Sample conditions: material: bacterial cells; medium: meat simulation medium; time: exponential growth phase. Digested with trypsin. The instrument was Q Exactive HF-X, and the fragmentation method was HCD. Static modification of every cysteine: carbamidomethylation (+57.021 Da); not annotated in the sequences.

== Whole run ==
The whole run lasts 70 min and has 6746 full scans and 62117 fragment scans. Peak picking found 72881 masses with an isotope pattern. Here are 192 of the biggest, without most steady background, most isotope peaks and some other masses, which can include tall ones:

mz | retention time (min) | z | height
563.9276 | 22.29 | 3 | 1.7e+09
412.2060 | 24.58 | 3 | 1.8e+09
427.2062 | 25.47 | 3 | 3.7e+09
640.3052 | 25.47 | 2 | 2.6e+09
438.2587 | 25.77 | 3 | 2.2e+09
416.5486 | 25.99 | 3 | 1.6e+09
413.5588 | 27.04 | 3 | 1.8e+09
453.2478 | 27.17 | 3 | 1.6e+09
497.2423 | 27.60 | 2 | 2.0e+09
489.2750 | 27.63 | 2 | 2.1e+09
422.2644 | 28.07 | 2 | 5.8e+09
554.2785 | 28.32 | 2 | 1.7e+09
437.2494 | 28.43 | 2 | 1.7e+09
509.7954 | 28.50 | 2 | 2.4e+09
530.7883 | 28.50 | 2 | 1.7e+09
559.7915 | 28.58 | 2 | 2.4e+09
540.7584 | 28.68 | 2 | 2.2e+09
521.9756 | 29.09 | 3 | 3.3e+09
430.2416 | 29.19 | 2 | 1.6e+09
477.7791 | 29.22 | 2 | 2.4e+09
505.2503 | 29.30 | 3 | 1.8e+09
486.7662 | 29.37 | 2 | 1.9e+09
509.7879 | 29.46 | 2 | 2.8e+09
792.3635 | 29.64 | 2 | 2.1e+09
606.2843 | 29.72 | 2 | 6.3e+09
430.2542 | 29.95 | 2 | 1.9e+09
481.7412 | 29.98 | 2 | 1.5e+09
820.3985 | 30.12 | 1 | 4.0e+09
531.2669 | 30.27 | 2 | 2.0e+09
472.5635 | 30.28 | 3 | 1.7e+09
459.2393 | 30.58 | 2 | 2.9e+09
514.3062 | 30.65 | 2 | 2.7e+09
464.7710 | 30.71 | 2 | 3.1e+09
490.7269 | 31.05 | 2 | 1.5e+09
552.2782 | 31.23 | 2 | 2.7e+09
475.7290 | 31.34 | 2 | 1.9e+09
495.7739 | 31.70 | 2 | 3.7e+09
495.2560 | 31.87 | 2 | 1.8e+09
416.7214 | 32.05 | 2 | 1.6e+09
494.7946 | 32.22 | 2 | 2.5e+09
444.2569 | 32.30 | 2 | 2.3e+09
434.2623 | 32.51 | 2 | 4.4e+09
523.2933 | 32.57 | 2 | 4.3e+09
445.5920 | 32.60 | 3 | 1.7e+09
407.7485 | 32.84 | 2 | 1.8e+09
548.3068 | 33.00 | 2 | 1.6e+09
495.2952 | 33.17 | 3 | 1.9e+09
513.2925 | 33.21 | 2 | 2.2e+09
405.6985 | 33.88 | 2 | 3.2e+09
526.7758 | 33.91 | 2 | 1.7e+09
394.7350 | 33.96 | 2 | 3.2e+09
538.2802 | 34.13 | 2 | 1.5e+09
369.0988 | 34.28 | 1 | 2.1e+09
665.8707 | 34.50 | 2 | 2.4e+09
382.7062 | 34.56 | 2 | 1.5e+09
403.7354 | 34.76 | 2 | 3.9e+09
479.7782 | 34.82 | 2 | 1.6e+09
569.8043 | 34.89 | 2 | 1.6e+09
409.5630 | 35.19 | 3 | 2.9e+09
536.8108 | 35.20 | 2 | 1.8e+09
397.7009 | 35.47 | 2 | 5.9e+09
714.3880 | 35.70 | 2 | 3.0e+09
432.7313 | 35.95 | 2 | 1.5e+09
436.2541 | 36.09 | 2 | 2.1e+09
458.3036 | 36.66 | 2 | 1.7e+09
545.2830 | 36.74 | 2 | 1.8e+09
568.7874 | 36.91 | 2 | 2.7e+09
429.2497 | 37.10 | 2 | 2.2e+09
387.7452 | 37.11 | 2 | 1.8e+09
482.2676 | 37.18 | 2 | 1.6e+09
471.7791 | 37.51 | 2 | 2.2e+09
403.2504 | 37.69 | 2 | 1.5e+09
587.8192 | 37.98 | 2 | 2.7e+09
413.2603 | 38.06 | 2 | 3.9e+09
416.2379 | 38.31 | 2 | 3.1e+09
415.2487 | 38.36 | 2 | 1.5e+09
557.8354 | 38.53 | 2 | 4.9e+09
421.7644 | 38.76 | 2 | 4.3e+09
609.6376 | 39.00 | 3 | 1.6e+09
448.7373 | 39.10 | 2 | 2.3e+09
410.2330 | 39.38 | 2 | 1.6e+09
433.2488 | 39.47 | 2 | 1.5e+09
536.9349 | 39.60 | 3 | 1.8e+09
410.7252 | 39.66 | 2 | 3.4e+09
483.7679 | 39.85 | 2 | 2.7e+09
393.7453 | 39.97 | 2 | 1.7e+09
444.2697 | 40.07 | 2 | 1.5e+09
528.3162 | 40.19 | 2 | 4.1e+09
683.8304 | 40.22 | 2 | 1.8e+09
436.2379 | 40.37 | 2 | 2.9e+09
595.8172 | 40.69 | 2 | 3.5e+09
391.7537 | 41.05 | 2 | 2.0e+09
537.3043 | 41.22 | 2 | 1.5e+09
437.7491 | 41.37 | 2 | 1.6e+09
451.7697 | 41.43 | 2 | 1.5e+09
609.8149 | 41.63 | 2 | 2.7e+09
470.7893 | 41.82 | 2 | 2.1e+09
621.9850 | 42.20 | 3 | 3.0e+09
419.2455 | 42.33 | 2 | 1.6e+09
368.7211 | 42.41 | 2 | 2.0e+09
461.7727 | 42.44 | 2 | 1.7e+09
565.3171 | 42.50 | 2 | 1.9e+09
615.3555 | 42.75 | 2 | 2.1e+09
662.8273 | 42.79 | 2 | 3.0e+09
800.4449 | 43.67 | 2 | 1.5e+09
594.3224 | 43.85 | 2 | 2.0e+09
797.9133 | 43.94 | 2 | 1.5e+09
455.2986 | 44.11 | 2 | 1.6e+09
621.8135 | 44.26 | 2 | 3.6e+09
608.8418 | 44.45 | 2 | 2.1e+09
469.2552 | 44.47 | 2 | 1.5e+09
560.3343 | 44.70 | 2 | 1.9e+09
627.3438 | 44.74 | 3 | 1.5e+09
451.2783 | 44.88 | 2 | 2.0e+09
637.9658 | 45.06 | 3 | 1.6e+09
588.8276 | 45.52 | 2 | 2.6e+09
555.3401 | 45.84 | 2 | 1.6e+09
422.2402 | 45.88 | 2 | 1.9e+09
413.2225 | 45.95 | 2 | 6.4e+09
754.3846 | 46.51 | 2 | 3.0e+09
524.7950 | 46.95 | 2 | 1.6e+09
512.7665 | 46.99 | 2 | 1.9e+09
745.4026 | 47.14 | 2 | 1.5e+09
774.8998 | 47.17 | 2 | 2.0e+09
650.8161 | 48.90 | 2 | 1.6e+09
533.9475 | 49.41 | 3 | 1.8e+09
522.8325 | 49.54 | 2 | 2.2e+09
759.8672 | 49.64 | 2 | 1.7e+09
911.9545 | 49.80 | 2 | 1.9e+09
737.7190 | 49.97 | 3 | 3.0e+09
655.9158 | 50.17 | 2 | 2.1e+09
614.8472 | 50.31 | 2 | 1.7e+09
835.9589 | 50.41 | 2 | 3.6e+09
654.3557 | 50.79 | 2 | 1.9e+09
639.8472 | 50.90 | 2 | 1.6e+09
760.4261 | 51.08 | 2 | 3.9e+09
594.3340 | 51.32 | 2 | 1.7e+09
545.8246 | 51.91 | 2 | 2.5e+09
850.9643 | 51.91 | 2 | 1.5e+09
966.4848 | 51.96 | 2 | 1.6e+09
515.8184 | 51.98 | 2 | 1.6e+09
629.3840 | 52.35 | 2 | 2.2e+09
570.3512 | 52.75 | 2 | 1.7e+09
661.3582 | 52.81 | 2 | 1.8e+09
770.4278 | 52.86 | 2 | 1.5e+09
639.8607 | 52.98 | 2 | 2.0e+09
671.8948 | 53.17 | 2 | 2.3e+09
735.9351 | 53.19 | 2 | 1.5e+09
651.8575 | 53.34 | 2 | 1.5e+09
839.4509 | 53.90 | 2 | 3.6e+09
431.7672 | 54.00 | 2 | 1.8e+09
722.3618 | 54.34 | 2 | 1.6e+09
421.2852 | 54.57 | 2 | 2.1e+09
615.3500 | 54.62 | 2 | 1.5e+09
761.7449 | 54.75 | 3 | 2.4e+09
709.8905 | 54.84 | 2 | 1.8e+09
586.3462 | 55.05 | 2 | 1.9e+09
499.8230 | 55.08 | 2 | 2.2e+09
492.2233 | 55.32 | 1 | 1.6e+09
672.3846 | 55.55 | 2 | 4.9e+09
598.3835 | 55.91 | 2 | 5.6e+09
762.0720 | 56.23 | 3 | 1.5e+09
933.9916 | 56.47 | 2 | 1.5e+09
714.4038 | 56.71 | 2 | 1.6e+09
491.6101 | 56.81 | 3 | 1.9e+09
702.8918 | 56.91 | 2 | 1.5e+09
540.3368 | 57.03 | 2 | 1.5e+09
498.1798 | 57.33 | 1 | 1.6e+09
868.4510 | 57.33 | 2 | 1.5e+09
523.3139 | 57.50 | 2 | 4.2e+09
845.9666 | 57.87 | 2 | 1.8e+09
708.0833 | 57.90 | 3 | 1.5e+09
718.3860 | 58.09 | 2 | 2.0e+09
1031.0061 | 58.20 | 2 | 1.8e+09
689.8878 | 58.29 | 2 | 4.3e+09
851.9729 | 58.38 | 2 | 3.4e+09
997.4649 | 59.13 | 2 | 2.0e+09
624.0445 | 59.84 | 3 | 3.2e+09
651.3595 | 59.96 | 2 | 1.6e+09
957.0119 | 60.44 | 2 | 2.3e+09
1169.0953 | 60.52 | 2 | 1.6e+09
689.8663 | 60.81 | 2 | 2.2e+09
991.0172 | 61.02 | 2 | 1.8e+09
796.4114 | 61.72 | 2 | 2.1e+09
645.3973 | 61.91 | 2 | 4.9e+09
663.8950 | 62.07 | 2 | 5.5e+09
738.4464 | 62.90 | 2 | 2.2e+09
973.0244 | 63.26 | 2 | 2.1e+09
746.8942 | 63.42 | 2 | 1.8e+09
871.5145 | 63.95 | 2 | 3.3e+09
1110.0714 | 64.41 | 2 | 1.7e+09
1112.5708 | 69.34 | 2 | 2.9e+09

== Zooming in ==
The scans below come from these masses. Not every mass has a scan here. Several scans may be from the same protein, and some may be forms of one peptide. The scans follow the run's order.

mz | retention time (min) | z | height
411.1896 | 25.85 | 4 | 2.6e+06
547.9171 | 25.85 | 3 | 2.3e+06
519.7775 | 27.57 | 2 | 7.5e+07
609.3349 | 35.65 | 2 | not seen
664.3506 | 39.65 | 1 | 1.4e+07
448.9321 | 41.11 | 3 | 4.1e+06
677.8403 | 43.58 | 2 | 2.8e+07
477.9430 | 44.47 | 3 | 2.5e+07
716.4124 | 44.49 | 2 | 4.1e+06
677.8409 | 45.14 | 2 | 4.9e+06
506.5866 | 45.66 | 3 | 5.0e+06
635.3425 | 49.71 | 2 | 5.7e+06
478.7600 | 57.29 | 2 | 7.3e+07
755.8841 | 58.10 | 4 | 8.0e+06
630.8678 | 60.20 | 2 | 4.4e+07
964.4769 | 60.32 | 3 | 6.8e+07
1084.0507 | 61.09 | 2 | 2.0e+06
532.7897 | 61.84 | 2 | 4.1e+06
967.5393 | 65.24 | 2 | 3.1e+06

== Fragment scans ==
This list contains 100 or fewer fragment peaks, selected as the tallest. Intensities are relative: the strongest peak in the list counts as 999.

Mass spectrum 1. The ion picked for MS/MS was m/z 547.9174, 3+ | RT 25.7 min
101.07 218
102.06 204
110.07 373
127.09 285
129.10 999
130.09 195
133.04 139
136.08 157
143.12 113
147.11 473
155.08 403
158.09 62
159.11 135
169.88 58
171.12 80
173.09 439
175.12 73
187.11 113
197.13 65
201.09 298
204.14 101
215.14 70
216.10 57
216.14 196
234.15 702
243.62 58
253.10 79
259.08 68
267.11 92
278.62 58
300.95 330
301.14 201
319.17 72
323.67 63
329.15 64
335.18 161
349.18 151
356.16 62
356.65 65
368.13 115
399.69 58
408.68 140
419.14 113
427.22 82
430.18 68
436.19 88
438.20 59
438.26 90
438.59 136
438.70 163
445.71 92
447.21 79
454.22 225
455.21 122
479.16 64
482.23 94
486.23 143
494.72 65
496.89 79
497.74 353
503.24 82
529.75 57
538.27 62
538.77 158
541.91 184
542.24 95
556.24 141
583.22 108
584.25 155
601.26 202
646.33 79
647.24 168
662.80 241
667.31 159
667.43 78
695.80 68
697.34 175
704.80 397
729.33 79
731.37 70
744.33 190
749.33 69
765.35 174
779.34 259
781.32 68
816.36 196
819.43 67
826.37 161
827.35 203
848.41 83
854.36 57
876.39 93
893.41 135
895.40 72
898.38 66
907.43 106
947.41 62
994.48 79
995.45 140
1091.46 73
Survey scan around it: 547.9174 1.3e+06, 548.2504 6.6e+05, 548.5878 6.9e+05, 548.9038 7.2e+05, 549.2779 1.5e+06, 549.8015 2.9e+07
Call: GPYHELESQDHDSK - near certain
Explained peaks: 101.07 immonium Q | 102.06 immonium E | 110.07 immonium H | 127.09 a2 | 129.10 y1-H2O | 130.09 y1-NH3 | 136.08 immonium Y | 147.11 y1 | 155.08 b2 | 216.14 y2-H2O | 234.15 y2 | 243.62 y4++ | 301.14 y5++ | 349.18 y3 | 356.16 y6-H2O++ | 356.65 y6-NH3++ | 368.13 int(DHD) | 408.68 y7++ | 427.22 a4 | 430.18 int(YHE) | 455.21 b4 | 486.23 y4 | 529.75 y9++ | 541.91 precursor-H2O+++ | 542.24 precursor-NH3+++ | 584.25 b5 | 601.26 y5 | 662.80 y11++ | 695.80 b12-H2O++ | 697.34 b6 | 704.80 b12++ | 729.33 y6 | 744.33 y12++ | 816.36 y7 | 826.37 b7 | 895.40 b8-H2O

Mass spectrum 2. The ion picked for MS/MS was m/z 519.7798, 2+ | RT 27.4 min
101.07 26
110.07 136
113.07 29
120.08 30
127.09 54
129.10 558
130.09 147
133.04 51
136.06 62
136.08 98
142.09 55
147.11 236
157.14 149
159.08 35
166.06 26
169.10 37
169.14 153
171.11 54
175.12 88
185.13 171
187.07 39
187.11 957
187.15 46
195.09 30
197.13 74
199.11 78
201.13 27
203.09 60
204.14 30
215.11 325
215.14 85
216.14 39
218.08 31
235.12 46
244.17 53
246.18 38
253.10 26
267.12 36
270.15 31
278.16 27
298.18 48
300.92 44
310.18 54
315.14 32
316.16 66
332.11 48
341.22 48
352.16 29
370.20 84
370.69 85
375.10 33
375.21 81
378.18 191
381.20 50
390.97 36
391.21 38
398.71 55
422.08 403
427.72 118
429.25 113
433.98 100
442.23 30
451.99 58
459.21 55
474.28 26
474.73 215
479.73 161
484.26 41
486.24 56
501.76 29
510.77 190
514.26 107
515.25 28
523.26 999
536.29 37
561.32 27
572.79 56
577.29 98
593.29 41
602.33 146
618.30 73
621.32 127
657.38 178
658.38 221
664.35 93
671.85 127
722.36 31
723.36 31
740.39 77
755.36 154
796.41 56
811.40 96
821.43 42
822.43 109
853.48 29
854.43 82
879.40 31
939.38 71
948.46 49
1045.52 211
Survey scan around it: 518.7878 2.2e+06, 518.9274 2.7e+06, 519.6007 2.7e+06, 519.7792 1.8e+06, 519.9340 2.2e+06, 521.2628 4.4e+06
Call: ALVHDQPMK - near certain
Explained peaks: 101.07 immonium Q | 110.07 immonium H | 129.10 y1-H2O | 130.09 y1-NH3 | 147.11 y1 | 157.14 a2 | 185.13 b2 | 278.16 y2 | 375.21 y3 | 378.18 y6++ | 427.72 y7++ | 484.26 y8++ | 486.24 y4-NH3 | 510.77 precursor-H2O++ | 536.29 b5 | 618.30 y5 | 664.35 b6 | 755.36 y6 | 854.43 y7

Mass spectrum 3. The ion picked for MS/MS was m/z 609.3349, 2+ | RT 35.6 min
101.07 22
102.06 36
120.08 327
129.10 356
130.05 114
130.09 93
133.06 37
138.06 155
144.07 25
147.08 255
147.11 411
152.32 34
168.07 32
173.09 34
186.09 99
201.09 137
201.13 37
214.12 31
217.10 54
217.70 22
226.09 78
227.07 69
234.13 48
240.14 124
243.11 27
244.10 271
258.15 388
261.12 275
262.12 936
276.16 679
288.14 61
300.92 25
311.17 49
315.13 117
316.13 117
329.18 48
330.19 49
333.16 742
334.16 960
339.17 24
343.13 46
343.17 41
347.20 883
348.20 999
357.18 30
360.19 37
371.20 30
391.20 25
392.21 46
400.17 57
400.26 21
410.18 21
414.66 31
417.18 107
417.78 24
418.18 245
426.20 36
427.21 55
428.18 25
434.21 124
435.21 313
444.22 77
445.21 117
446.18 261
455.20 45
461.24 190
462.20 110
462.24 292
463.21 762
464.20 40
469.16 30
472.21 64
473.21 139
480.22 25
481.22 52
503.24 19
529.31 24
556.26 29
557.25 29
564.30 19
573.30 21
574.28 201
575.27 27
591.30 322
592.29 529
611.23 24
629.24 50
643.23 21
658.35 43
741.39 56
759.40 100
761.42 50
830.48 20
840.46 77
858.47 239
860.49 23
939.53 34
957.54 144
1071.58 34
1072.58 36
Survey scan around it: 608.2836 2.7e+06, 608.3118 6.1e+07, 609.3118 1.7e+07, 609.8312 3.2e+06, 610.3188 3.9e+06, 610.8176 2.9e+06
Call: KASIEETVVNQ - very likely
Explained peaks: 101.07 immonium Q | 102.06 immonium E | 130.05 y1-NH3 | 147.08 y1 | 243.11 y2-H2O | 244.10 y2-NH3 | 261.12 y2 | 343.17 y3-NH3 | 360.19 y3 | 371.20 b7-H2O++ | 400.26 b4 | 529.31 b5 | 658.35 b6 | 741.39 b7-H2O | 759.40 b7 | 830.48 a8 | 840.46 b8-H2O | 858.47 b8 | 939.53 b9-H2O | 957.54 b9 | 1071.58 b10 | 1072.58 b10 iso1

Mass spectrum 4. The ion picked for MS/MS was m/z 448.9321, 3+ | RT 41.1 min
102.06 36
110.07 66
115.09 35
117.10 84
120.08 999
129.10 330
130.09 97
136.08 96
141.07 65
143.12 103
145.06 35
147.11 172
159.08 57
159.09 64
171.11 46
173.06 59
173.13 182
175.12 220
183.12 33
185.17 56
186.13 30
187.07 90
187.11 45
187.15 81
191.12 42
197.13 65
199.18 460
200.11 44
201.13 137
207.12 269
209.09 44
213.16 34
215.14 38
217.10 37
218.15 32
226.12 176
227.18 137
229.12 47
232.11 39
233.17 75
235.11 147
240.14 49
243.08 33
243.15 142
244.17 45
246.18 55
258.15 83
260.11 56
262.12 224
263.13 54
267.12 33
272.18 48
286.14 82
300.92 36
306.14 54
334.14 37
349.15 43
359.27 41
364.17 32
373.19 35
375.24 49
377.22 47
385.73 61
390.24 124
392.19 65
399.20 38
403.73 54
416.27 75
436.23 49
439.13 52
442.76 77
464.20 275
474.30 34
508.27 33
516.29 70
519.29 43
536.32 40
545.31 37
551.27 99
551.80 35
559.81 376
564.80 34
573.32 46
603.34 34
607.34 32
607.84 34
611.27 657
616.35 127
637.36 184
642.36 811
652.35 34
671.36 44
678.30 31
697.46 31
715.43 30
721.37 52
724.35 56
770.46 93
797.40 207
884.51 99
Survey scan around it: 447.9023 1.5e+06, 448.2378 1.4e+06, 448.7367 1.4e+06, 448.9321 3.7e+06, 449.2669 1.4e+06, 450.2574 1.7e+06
Call: ILSFNKPEGAIR - near certain
Explained peaks: 102.06 immonium E | 120.08 immonium F | 175.12 y1 | 199.18 a2 | 227.18 b2 | 349.15 int(SFN) | 377.22 y7-NH3++ | 385.73 y7++ | 416.27 y4 | 442.76 y8++ | 516.29 y9++ | 545.31 y5 | 559.81 y10++ | 607.84 y11-NH3++ | 616.35 y11++ | 642.36 y6 | 770.46 y7 | 884.51 y8

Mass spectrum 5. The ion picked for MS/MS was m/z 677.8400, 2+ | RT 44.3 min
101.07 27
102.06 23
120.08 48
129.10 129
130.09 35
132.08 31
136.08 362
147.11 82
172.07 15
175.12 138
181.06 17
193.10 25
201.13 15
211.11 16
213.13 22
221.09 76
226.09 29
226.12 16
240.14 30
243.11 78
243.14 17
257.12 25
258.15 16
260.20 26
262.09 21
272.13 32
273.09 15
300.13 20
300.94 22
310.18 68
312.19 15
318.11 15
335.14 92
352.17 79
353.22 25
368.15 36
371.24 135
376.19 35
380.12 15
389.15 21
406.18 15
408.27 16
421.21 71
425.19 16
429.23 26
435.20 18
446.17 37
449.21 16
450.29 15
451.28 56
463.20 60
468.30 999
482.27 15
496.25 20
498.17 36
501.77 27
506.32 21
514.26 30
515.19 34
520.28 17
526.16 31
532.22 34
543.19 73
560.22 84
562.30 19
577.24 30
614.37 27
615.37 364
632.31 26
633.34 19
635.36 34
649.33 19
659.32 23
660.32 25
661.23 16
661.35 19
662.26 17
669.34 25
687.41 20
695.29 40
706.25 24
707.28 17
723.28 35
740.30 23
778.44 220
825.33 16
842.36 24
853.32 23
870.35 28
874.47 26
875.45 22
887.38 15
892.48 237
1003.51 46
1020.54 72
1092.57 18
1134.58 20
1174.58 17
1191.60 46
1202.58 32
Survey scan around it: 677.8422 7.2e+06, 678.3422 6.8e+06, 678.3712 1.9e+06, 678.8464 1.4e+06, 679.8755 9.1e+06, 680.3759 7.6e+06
Call: YGNQNYFPPVR - near certain
Explained peaks: 101.07 immonium Q | 120.08 immonium F | 136.08 immonium Y | 172.07 int(GN) | 175.12 y1 | 193.10 a2 | 221.09 b2 | 243.11 int(NQ) | 300.13 int(GNQ) | 318.11 b3-NH3 | 335.14 b3 | 371.24 y3 | 406.18 int(QNY) | 425.19 int(NYF) | 446.17 b4-NH3 | 450.29 y4-H2O | 463.20 b4 | 468.30 y4 | 560.22 b5-NH3 | 577.24 b5 | 615.37 y5 | 723.28 b6-NH3 | 740.30 b6 | 778.44 y6 | 870.35 b7-NH3 | 875.45 y7-NH3 | 887.38 b7 | 892.48 y7 | 1003.51 y8-NH3 | 1020.54 y8 | 1134.58 y9 | 1174.58 y10-NH3 | 1191.60 y10

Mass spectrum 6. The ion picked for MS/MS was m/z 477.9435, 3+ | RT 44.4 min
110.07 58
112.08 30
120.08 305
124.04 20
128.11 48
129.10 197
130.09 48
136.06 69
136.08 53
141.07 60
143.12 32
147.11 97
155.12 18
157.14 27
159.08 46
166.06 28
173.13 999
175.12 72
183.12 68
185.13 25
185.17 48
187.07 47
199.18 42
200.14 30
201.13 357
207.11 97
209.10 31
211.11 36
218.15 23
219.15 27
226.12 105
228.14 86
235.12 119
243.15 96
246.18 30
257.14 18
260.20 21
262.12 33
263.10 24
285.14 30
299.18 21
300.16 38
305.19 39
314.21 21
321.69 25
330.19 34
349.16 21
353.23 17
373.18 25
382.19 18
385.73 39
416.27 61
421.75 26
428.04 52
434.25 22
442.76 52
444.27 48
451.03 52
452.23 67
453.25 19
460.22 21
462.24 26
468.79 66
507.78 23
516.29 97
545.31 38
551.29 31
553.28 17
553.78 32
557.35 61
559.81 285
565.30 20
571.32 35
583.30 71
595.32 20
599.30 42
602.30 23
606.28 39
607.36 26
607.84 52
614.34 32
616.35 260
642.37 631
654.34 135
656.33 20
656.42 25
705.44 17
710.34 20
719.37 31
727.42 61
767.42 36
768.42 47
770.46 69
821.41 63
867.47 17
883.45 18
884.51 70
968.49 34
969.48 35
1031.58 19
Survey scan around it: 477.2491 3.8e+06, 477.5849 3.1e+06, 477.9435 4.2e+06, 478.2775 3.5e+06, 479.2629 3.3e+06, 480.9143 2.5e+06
Compared with scan 4, the neutral mass is about 87.03 Da heavier. Recurring here: scan 4's y6, y7, y7++, y8, y8++, y9++, y10++ and y11++. Shifted by that mass: scan 4's b2 to 314.21 (b3 here).
Call: SILSFNKPEGAIR - near certain
Explained peaks: 120.08 immonium F | 157.14 int(AI-CO) | 159.08 int(EG-CO) | 173.13 a2 | 175.12 y1 | 183.12 b2-H2O | 185.13 int(AI) | 187.07 int(EG) | 201.13 b2 | 243.15 int(NK) | 262.12 int(FN) | 314.21 b3 | 321.69 y6++ | 349.16 int(SFN) | 385.73 y7++ | 416.27 y4 | 434.25 y8-NH3++ | 442.76 y8++ | 462.24 int(LSFN) | 507.78 y9-NH3++ | 516.29 y9++ | 545.31 y5 | 551.29 y10-NH3++ | 559.81 y10++ | 607.84 y11-NH3++ | 616.35 y11++ | 642.37 y6 | 770.46 y7 | 884.51 y8 | 1031.58 y9

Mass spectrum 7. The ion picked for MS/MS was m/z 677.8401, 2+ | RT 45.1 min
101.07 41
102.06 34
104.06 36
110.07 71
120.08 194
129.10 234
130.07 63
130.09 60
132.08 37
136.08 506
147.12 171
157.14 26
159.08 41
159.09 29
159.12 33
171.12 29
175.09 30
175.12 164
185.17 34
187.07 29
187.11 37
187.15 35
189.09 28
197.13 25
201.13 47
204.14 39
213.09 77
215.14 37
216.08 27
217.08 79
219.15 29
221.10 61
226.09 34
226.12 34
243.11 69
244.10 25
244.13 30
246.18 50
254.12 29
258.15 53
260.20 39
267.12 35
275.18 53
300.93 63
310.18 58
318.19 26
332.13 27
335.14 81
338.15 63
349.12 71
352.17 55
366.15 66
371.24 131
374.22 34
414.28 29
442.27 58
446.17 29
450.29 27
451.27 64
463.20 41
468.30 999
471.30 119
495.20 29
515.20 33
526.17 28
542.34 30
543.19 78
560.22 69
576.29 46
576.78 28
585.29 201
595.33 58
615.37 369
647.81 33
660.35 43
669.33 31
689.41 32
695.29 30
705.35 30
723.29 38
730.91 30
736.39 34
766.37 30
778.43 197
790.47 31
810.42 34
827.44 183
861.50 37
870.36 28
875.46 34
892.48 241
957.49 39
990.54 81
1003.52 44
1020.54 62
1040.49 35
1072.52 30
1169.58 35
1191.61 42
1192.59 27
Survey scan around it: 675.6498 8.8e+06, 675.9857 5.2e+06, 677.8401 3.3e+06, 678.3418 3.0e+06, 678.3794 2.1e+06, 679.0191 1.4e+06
Same precursor as scan 5. Recurring here: scan 5's y1, y3, y4, y5, y6, y7, y8 and y10.
Call: YGNQNYFPPVR - near certain
Explained peaks: 101.07 immonium Q | 120.08 immonium F | 136.08 immonium Y | 175.12 y1 | 197.13 int(PV) | 221.10 b2 | 243.11 int(NQ) | 335.14 b3 | 371.24 y3 | 446.17 b4-NH3 | 451.27 y4-NH3 | 463.20 b4 | 468.30 y4 | 560.22 b5-NH3 | 615.37 y5 | 669.33 precursor-NH3++ | 723.29 b6-NH3 | 778.43 y6 | 875.46 y7-NH3 | 892.48 y7 | 1003.52 y8-NH3 | 1020.54 y8 | 1191.61 y10

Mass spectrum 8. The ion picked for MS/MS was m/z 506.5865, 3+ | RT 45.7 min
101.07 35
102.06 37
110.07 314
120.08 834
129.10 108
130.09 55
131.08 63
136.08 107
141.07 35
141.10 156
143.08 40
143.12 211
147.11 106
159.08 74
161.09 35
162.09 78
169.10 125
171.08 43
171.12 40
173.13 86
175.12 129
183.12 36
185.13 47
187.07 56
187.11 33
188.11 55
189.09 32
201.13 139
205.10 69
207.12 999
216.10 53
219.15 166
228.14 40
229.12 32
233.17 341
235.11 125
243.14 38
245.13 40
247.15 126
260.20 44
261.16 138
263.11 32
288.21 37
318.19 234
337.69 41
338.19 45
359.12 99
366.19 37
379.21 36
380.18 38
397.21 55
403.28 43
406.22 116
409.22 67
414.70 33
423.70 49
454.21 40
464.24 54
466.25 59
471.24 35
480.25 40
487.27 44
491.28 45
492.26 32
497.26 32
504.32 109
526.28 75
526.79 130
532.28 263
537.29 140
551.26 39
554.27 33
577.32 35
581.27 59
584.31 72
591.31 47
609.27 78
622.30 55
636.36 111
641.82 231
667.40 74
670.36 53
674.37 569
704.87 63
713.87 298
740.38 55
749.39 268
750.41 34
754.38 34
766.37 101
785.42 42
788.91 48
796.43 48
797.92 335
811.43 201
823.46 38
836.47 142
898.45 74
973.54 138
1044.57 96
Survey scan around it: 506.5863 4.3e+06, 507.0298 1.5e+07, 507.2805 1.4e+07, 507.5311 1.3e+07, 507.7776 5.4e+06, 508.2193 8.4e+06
Call: SFDDAGLHPLAMSR with an M+1 precursor - near certain
Explained peaks: 110.07 immonium H | 120.08 immonium F | 175.12 y1 | 207.12 a2 | 235.11 b2 | 245.13 y2-NH3 | 337.69 y6++ | 359.12 int(DDAG) | 379.21 int(AGLH) | 397.21 y7-H2O++ | 406.22 y7++ | 464.24 y4 | 491.28 y9++ | 526.79 y10++ | 577.32 y5 | 584.31 y11++ | 641.82 y12++ | 674.37 y6 | 811.43 y7

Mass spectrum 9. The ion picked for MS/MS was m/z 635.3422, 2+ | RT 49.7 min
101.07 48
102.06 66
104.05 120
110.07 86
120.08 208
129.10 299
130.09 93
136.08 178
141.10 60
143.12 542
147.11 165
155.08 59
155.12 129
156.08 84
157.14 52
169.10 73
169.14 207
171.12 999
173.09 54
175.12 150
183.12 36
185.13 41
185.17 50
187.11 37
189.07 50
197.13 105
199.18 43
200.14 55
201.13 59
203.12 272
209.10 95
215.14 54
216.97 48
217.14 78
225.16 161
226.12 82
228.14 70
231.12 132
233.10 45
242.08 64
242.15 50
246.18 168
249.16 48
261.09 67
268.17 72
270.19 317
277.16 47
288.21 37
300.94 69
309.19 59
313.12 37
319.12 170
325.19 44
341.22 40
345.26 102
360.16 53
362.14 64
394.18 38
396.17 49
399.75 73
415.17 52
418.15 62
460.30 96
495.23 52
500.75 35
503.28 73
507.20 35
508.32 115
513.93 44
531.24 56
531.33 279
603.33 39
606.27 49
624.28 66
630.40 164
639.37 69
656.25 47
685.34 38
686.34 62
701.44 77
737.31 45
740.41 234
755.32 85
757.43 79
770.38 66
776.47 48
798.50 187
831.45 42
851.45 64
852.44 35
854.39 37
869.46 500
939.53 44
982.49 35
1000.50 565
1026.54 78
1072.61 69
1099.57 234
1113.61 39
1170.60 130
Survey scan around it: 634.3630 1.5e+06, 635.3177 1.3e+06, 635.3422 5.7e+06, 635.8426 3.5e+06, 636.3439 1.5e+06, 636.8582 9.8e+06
Call: VAVMETMYVVK - near certain
Explained peaks: 102.06 immonium E | 104.05 immonium M | 129.10 y1-H2O | 130.09 y1-NH3 | 136.08 immonium Y | 143.12 a2 | 147.11 y1 | 171.12 b2 | 203.12 int(VM-CO) | 231.12 int(VM) | 233.10 int(TM) | 246.18 y2 | 261.09 int(ME) | 270.19 b3 | 345.26 y3 | 360.16 int(VME) | 362.14 int(MET) | 394.18 int(MYV) | 396.17 int(TMY) | 495.23 int(TMYV) | 500.75 y8++ | 508.32 y4 | 639.37 y5 | 740.41 y6 | 851.45 y7-H2O | 869.46 y7 | 982.49 y8-H2O | 1000.50 y8 | 1099.57 y9 | 1170.60 y10

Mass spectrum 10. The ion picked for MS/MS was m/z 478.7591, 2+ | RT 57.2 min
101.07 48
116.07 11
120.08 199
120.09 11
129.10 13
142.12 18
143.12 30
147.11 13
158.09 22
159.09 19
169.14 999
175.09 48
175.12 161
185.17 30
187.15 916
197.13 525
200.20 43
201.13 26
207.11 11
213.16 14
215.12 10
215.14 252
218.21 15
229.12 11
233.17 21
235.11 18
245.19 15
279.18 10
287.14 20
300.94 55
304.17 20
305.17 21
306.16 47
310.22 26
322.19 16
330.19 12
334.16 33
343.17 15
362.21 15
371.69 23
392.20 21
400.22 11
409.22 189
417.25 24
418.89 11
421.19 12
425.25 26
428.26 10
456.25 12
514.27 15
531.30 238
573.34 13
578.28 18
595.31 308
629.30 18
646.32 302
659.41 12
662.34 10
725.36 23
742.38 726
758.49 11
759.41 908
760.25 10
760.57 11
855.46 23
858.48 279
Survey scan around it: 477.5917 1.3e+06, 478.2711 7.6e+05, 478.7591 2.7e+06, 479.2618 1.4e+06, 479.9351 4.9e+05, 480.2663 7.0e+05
Call: TLFWSFR - near certain
Explained peaks: 120.08 immonium F | 158.09 y1-NH3 | 159.09 immonium W | 175.12 y1 | 187.15 a2 | 197.13 b2-H2O | 207.11 int(SF-CO) | 215.14 b2 | 235.11 int(SF) | 305.17 y2-NH3 | 306.16 int(FW-CO) | 322.19 y2 | 334.16 int(FW) | 362.21 b3 | 371.69 y5++ | 392.20 y3-NH3 | 409.22 y3 | 421.19 int(FWS) | 578.28 y4-NH3 | 595.31 y4 | 742.38 y5 | 855.46 y6

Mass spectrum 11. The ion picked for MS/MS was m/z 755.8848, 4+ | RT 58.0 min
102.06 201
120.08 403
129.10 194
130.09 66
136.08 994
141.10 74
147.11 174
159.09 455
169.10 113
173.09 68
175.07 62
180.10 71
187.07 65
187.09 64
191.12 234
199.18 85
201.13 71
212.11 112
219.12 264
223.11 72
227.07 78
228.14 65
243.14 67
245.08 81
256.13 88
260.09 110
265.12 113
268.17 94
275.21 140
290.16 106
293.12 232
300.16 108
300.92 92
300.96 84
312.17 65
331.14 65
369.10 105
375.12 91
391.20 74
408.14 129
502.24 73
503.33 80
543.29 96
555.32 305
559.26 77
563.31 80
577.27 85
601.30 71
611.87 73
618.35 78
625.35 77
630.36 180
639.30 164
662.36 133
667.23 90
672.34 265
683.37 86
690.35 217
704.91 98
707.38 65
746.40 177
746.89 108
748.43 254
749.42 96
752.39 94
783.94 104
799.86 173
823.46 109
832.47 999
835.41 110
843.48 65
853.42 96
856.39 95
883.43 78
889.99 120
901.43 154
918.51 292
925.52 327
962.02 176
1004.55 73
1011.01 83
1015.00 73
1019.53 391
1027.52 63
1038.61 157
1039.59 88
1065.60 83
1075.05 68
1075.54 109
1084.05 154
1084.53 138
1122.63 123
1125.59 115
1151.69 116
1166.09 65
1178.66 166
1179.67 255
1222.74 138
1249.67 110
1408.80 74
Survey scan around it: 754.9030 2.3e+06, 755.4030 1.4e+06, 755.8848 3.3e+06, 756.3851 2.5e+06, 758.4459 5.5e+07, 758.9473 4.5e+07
Call: FAATEGLYEDSGDPASWALLGIHDVEKK with an M+1 precursor - near certain
Explained peaks: 102.06 immonium E | 120.08 immonium F | 129.10 y1-H2O | 130.09 y1-NH3 | 136.08 immonium Y | 141.10 int(PA-CO) | 147.11 y1 | 159.09 immonium W | 169.10 int(PA) | 173.09 int(AT) | 187.07 int(EG) | 191.12 a2 | 219.12 b2 | 227.07 int(ED-H2O) | 245.08 int(ED) | 256.13 int(PAS) | 260.09 int(DSG) | 265.12 int(YE-CO) | 275.21 y2 | 290.16 b3 | 293.12 int(YE) | 300.16 int(EGL) | 375.12 int(DSGD) | 391.20 b4 | 408.14 int(YED) | 502.24 b5-H2O | 503.33 y4 | 555.32 y15+++ | 559.26 b6-H2O | 577.27 b6 | 611.87 y11++ | 618.35 y5 | 662.36 a7 | 672.34 b7-H2O | 690.35 b7 | 704.91 y12++ | 748.43 y13++ | 783.94 y14++ | 823.46 y15-H2O++ | 832.47 y15++ | 835.41 b8-H2O | 853.42 b8 | 889.99 y16++ | 918.51 y17++ | 925.52 y8 | 962.02 y18++ | 1011.01 y19-NH3++ | 1019.53 y19++ | 1038.61 y9 | 1075.05 y20-H2O++ | 1075.54 y20-NH3++ | 1084.05 y20++ | 1151.69 y10 | 1222.74 y11 | 1408.80 y12

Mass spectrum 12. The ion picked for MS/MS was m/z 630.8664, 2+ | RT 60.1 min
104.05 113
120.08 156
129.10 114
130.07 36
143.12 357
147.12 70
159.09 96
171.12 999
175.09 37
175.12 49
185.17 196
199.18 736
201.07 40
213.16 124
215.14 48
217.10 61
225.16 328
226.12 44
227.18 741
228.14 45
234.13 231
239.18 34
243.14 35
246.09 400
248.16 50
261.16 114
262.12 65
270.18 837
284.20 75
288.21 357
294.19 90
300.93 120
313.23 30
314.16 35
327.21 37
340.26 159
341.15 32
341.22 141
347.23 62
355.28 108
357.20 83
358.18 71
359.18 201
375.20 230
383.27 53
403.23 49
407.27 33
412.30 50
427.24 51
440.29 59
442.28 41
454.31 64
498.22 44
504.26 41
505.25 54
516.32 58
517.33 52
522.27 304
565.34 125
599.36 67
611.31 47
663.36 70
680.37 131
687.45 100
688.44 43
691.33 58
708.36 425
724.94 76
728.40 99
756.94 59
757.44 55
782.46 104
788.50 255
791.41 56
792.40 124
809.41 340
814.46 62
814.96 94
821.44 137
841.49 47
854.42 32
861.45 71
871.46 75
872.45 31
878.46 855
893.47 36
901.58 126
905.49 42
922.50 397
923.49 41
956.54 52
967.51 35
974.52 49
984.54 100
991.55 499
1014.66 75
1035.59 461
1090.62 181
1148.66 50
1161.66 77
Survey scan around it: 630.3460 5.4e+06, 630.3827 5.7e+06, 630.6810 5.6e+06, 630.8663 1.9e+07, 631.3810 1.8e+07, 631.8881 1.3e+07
Call: VAVLGLWFNNK - near certain
Explained peaks: 120.08 immonium F | 129.10 y1-H2O | 143.12 a2 | 147.12 y1 | 159.09 immonium W | 171.12 b2 | 261.16 y2 | 270.18 b3 | 284.20 int(AVL) | 341.22 int(AVLG) | 355.28 a4 | 357.20 int(GLW) | 358.18 y3-NH3 | 375.20 y3 | 383.27 b4 | 412.30 a5 | 440.29 b5 | 504.26 y4-H2O | 505.25 y4-NH3 | 522.27 y4 | 691.33 y5-NH3 | 708.36 y5 | 821.44 y6 | 878.46 y7 | 974.52 y8-NH3 | 991.55 y8 | 1090.62 y9 | 1161.66 y10

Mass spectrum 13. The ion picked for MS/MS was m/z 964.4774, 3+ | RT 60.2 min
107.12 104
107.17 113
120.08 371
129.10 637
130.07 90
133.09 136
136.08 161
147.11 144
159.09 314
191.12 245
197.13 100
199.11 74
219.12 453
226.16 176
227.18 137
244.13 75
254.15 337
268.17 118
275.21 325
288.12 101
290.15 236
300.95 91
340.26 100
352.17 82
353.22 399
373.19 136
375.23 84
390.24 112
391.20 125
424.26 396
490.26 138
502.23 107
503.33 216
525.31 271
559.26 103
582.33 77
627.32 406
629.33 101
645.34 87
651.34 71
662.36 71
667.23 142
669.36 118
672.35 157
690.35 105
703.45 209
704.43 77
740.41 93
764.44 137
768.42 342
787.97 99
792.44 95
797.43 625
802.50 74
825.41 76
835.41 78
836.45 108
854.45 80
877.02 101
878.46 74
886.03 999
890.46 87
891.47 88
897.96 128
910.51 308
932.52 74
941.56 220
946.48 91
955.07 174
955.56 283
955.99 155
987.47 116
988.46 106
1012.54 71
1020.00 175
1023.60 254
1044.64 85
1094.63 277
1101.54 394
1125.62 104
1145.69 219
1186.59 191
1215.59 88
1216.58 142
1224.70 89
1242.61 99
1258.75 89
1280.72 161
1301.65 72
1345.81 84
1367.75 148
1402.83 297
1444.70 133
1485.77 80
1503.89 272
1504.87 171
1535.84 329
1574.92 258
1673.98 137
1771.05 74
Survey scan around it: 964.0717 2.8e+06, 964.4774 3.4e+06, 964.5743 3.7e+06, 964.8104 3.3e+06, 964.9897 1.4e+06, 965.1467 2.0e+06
Call: FAATEGLYEDSGDPASWALLGIHDVEK - near certain
Explained peaks: 120.08 immonium F | 129.10 y1-H2O | 130.07 y2-NH3++ | 136.08 immonium Y | 147.11 y1 | 159.09 immonium W | 191.12 a2 | 219.12 b2 | 244.13 int(AAT) | 288.12 int(TEG) | 290.15 b3 | 352.17 int(HDV) | 373.19 b4-H2O | 375.23 y3 | 391.20 b4 | 490.26 y4 | 502.23 b5-H2O | 559.26 b6-H2O | 627.32 y5 | 662.36 a7 | 672.35 b7-H2O | 690.35 b7 | 740.41 y6 | 768.42 y14++ | 797.43 y7 | 835.41 b8-H2O | 854.45 y16++ | 897.96 y17++ | 910.51 y8 | 946.48 y18-H2O++ | 1020.00 y19++ | 1023.60 y9 | 1094.63 y10 | 1101.54 y20++ | 1186.59 y22++ | 1242.61 y23-NH3++ | 1280.72 y11 | 1301.65 y24++ | 1367.75 y12 | 1535.84 y14

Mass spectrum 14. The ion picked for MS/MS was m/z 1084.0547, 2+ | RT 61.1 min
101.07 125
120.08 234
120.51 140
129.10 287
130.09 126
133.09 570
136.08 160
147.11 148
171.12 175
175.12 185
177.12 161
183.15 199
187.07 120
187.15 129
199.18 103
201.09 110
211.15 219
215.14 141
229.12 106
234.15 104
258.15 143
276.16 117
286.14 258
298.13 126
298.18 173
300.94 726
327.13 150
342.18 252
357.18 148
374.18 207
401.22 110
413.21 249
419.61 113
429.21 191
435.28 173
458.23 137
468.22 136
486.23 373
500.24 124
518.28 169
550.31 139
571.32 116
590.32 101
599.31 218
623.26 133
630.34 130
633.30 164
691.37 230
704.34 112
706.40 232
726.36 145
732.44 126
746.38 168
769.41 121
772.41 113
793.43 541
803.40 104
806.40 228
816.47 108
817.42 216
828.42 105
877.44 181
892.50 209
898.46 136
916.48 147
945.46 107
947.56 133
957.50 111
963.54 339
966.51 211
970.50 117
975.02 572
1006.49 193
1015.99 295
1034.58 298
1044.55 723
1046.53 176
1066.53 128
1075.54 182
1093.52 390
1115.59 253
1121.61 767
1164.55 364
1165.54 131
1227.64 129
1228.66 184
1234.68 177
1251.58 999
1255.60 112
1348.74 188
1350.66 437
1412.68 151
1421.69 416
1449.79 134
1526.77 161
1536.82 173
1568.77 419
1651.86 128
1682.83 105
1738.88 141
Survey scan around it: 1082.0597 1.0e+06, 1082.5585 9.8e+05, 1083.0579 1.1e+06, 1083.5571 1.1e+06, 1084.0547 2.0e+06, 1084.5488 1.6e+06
Call: MSPLSDSTNLSAAVSGVDLFR - near certain
Explained peaks: 120.08 immonium F | 175.12 y1 | 258.15 int(AVS) | 298.13 b3-H2O | 298.18 int(SPL) | 413.21 int(PLSD) | 435.28 y3 | 500.24 int(PLSDS) | 550.31 y4 | 706.40 y6 | 793.43 y7 | 817.42 y16-H2O++ | 892.50 y8 | 963.54 y9 | 966.51 y19-NH3++ | 975.02 y19++ | 1034.58 y10 | 1075.54 precursor-NH3++ | 1121.61 y11 | 1234.68 y12 | 1348.74 y13 | 1449.79 y14 | 1536.82 y15 | 1651.86 y16 | 1738.88 y17

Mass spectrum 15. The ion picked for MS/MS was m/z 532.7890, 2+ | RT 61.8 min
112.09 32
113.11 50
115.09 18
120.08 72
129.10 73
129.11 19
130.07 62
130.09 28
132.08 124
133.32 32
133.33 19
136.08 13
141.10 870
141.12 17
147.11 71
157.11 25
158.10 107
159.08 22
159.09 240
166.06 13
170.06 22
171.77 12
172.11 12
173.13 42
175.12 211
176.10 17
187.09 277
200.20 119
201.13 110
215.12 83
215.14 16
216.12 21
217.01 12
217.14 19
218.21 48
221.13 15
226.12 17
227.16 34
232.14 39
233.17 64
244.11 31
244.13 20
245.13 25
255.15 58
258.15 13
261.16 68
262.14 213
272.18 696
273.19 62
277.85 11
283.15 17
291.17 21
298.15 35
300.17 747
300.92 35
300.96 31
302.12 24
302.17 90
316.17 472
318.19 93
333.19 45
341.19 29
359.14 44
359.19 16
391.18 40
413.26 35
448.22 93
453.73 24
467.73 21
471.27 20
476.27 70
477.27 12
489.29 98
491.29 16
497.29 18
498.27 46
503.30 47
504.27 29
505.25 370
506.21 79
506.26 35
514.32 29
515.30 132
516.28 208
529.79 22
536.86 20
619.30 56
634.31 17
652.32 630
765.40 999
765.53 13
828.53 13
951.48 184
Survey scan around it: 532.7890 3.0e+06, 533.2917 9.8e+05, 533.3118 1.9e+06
Call: LWIFGWDK - near certain
Explained peaks: 120.08 immonium F | 129.10 y1-H2O | 130.09 y1-NH3 | 147.11 y1 | 159.09 immonium W | 216.12 int(GW-CO) | 233.17 int(IF-CO) | 244.11 int(GW) | 244.13 y2-H2O | 261.16 int(IF) | 262.14 y2 | 272.18 a2 | 300.17 b2 | 302.12 int(WD) | 318.19 int(IFG) | 359.14 int(GWD) | 391.18 int(FGW) | 413.26 b3 | 448.22 y3 | 467.73 y7-NH3++ | 504.27 int(WIFG) | 505.25 y4 | 506.21 int(FGWD) | 652.32 y5 | 765.40 y6 | 951.48 y7

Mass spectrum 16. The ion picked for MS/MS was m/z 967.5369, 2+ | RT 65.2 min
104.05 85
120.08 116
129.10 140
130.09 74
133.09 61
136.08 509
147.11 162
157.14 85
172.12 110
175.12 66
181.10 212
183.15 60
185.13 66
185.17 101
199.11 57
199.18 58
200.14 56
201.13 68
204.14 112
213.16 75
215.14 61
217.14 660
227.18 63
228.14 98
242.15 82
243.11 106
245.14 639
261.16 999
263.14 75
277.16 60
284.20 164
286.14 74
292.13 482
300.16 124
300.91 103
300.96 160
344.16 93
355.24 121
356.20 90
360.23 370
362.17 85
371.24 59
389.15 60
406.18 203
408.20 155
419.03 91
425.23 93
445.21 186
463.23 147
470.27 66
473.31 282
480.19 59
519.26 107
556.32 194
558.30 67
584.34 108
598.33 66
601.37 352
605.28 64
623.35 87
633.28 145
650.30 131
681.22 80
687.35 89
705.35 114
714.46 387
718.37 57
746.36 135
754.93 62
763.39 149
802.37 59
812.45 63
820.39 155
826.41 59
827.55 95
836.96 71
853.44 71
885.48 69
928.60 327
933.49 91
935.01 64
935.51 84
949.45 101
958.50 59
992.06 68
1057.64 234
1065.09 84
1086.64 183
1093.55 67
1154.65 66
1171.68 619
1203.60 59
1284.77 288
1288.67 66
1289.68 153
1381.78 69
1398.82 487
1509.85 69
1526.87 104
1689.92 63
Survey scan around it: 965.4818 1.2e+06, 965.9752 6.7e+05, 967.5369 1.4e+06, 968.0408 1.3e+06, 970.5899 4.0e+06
Call: MIYQNLNETIIQLVGGK - near certain
Explained peaks: 104.05 immonium M | 129.10 y1-H2O | 130.09 y1-NH3 | 136.08 immonium Y | 147.11 y1 | 185.17 int(LV-CO) | 199.18 int(II-CO) | 200.14 int(NL-CO) | 204.14 y2 | 213.16 int(LV) | 215.14 int(TI) | 217.14 a2 | 227.18 int(II) | 228.14 int(NL) | 242.15 int(IQ) | 243.11 int(QN) | 245.14 b2 | 261.16 y3 | 277.16 int(IY) | 292.13 int(YQ) | 355.24 int(IIQ) | 356.20 int(QNL) | 360.23 y4 | 406.18 int(YQN) | 408.20 b3 | 473.31 y5 | 519.26 int(IYQN) | 584.34 y6-NH3 | 601.37 y6 | 633.28 b5-NH3 | 650.30 b5 | 714.46 y7 | 746.36 b6-NH3 | 754.93 y14-H2O++ | 763.39 b6 | 827.55 y8 | 836.96 y15-NH3++ | 928.60 y9 | 1057.64 y10 | 1154.65 y11-NH3 | 1171.68 y11 | 1203.60 b10-NH3 | 1284.77 y12 | 1381.78 y13-NH3 | 1398.82 y13 | 1509.85 y14-NH3 | 1526.87 y14 | 1689.92 y15

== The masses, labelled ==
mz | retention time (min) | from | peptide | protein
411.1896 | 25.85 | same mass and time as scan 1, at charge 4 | GPYHELESQDHDSK | Cytochrome ubiquinol oxidase subunit I (A0A2R7ZY98)
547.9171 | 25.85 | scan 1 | GPYHELESQDHDSK | Cytochrome ubiquinol oxidase subunit I (A0A2R7ZY98)
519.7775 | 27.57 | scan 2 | ALVHDQPMK | Cytochrome ubiquinol oxidase subunit I (A0A2R7ZY98)
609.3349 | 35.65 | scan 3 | KASIEETVVNQ | nhaC
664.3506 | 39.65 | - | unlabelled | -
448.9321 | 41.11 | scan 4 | ILSFNKPEGAIR | Cytochrome ubiquinol oxidase subunit I (A0A2R7ZY98)
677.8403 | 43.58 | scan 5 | YGNQNYFPPVR | Cytochrome ubiquinol oxidase subunit I (A0A2R7ZY98)
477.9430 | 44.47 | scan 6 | SILSFNKPEGAIR | Cytochrome ubiquinol oxidase subunit I (A0A2R7ZY98)
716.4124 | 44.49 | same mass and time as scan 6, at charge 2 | SILSFNKPEGAIR | Cytochrome ubiquinol oxidase subunit I (A0A2R7ZY98)
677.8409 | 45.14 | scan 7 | YGNQNYFPPVR | Cytochrome ubiquinol oxidase subunit I (A0A2R7ZY98)
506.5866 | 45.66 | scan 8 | SFDDAGLHPLAMSR with an M+1 precursor | nhaC
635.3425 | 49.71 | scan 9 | VAVMETMYVVK | Cytochrome ubiquinol oxidase subunit I (A0A2R7ZY98)
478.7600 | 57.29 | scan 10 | TLFWSFR | Cytochrome ubiquinol oxidase subunit I (A0A2R7ZY98)
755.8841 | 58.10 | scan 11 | FAATEGLYEDSGDPASWALLGIHDVEKK with an M+1 precursor | Cytochrome ubiquinol oxidase subunit I (A0A2R7ZY98)
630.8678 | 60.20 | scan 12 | VAVLGLWFNNK | Cytochrome ubiquinol oxidase subunit I (A0A2R7ZY98)
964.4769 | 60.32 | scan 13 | FAATEGLYEDSGDPASWALLGIHDVEK | Cytochrome ubiquinol oxidase subunit I (A0A2R7ZY98)
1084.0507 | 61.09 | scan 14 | MSPLSDSTNLSAAVSGVDLFR | nhaC
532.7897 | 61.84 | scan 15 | LWIFGWDK | Cytochrome ubiquinol oxidase subunit I (A0A2R7ZY98)
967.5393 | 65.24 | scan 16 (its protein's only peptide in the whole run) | MIYQNLNETIIQLVGGK | PTS system sucrose-specific EIIBCA component (A0A7Z8D0E9) (rests on one peptide)

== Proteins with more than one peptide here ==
- Scans 1, 2, 4, 5, 6, 7, 9, 10, 11, 12, 13 and 15: 11 peptides of Cytochrome ubiquinol oxidase subunit I (CKN69_00725, A0A2R7ZY98). These scans cover residues 34-44, 114-121, 243-279, 292-304, 317-334, 346-356 and 445-458 of its 472 residues.
- Scans 3, 8 and 14: 3 peptides of Na+/H+ antiporter NhaC (nhaC, A0AAW8R4T2). These scans cover residues 164-184, 381-394 and 458-468 of its 468 residues.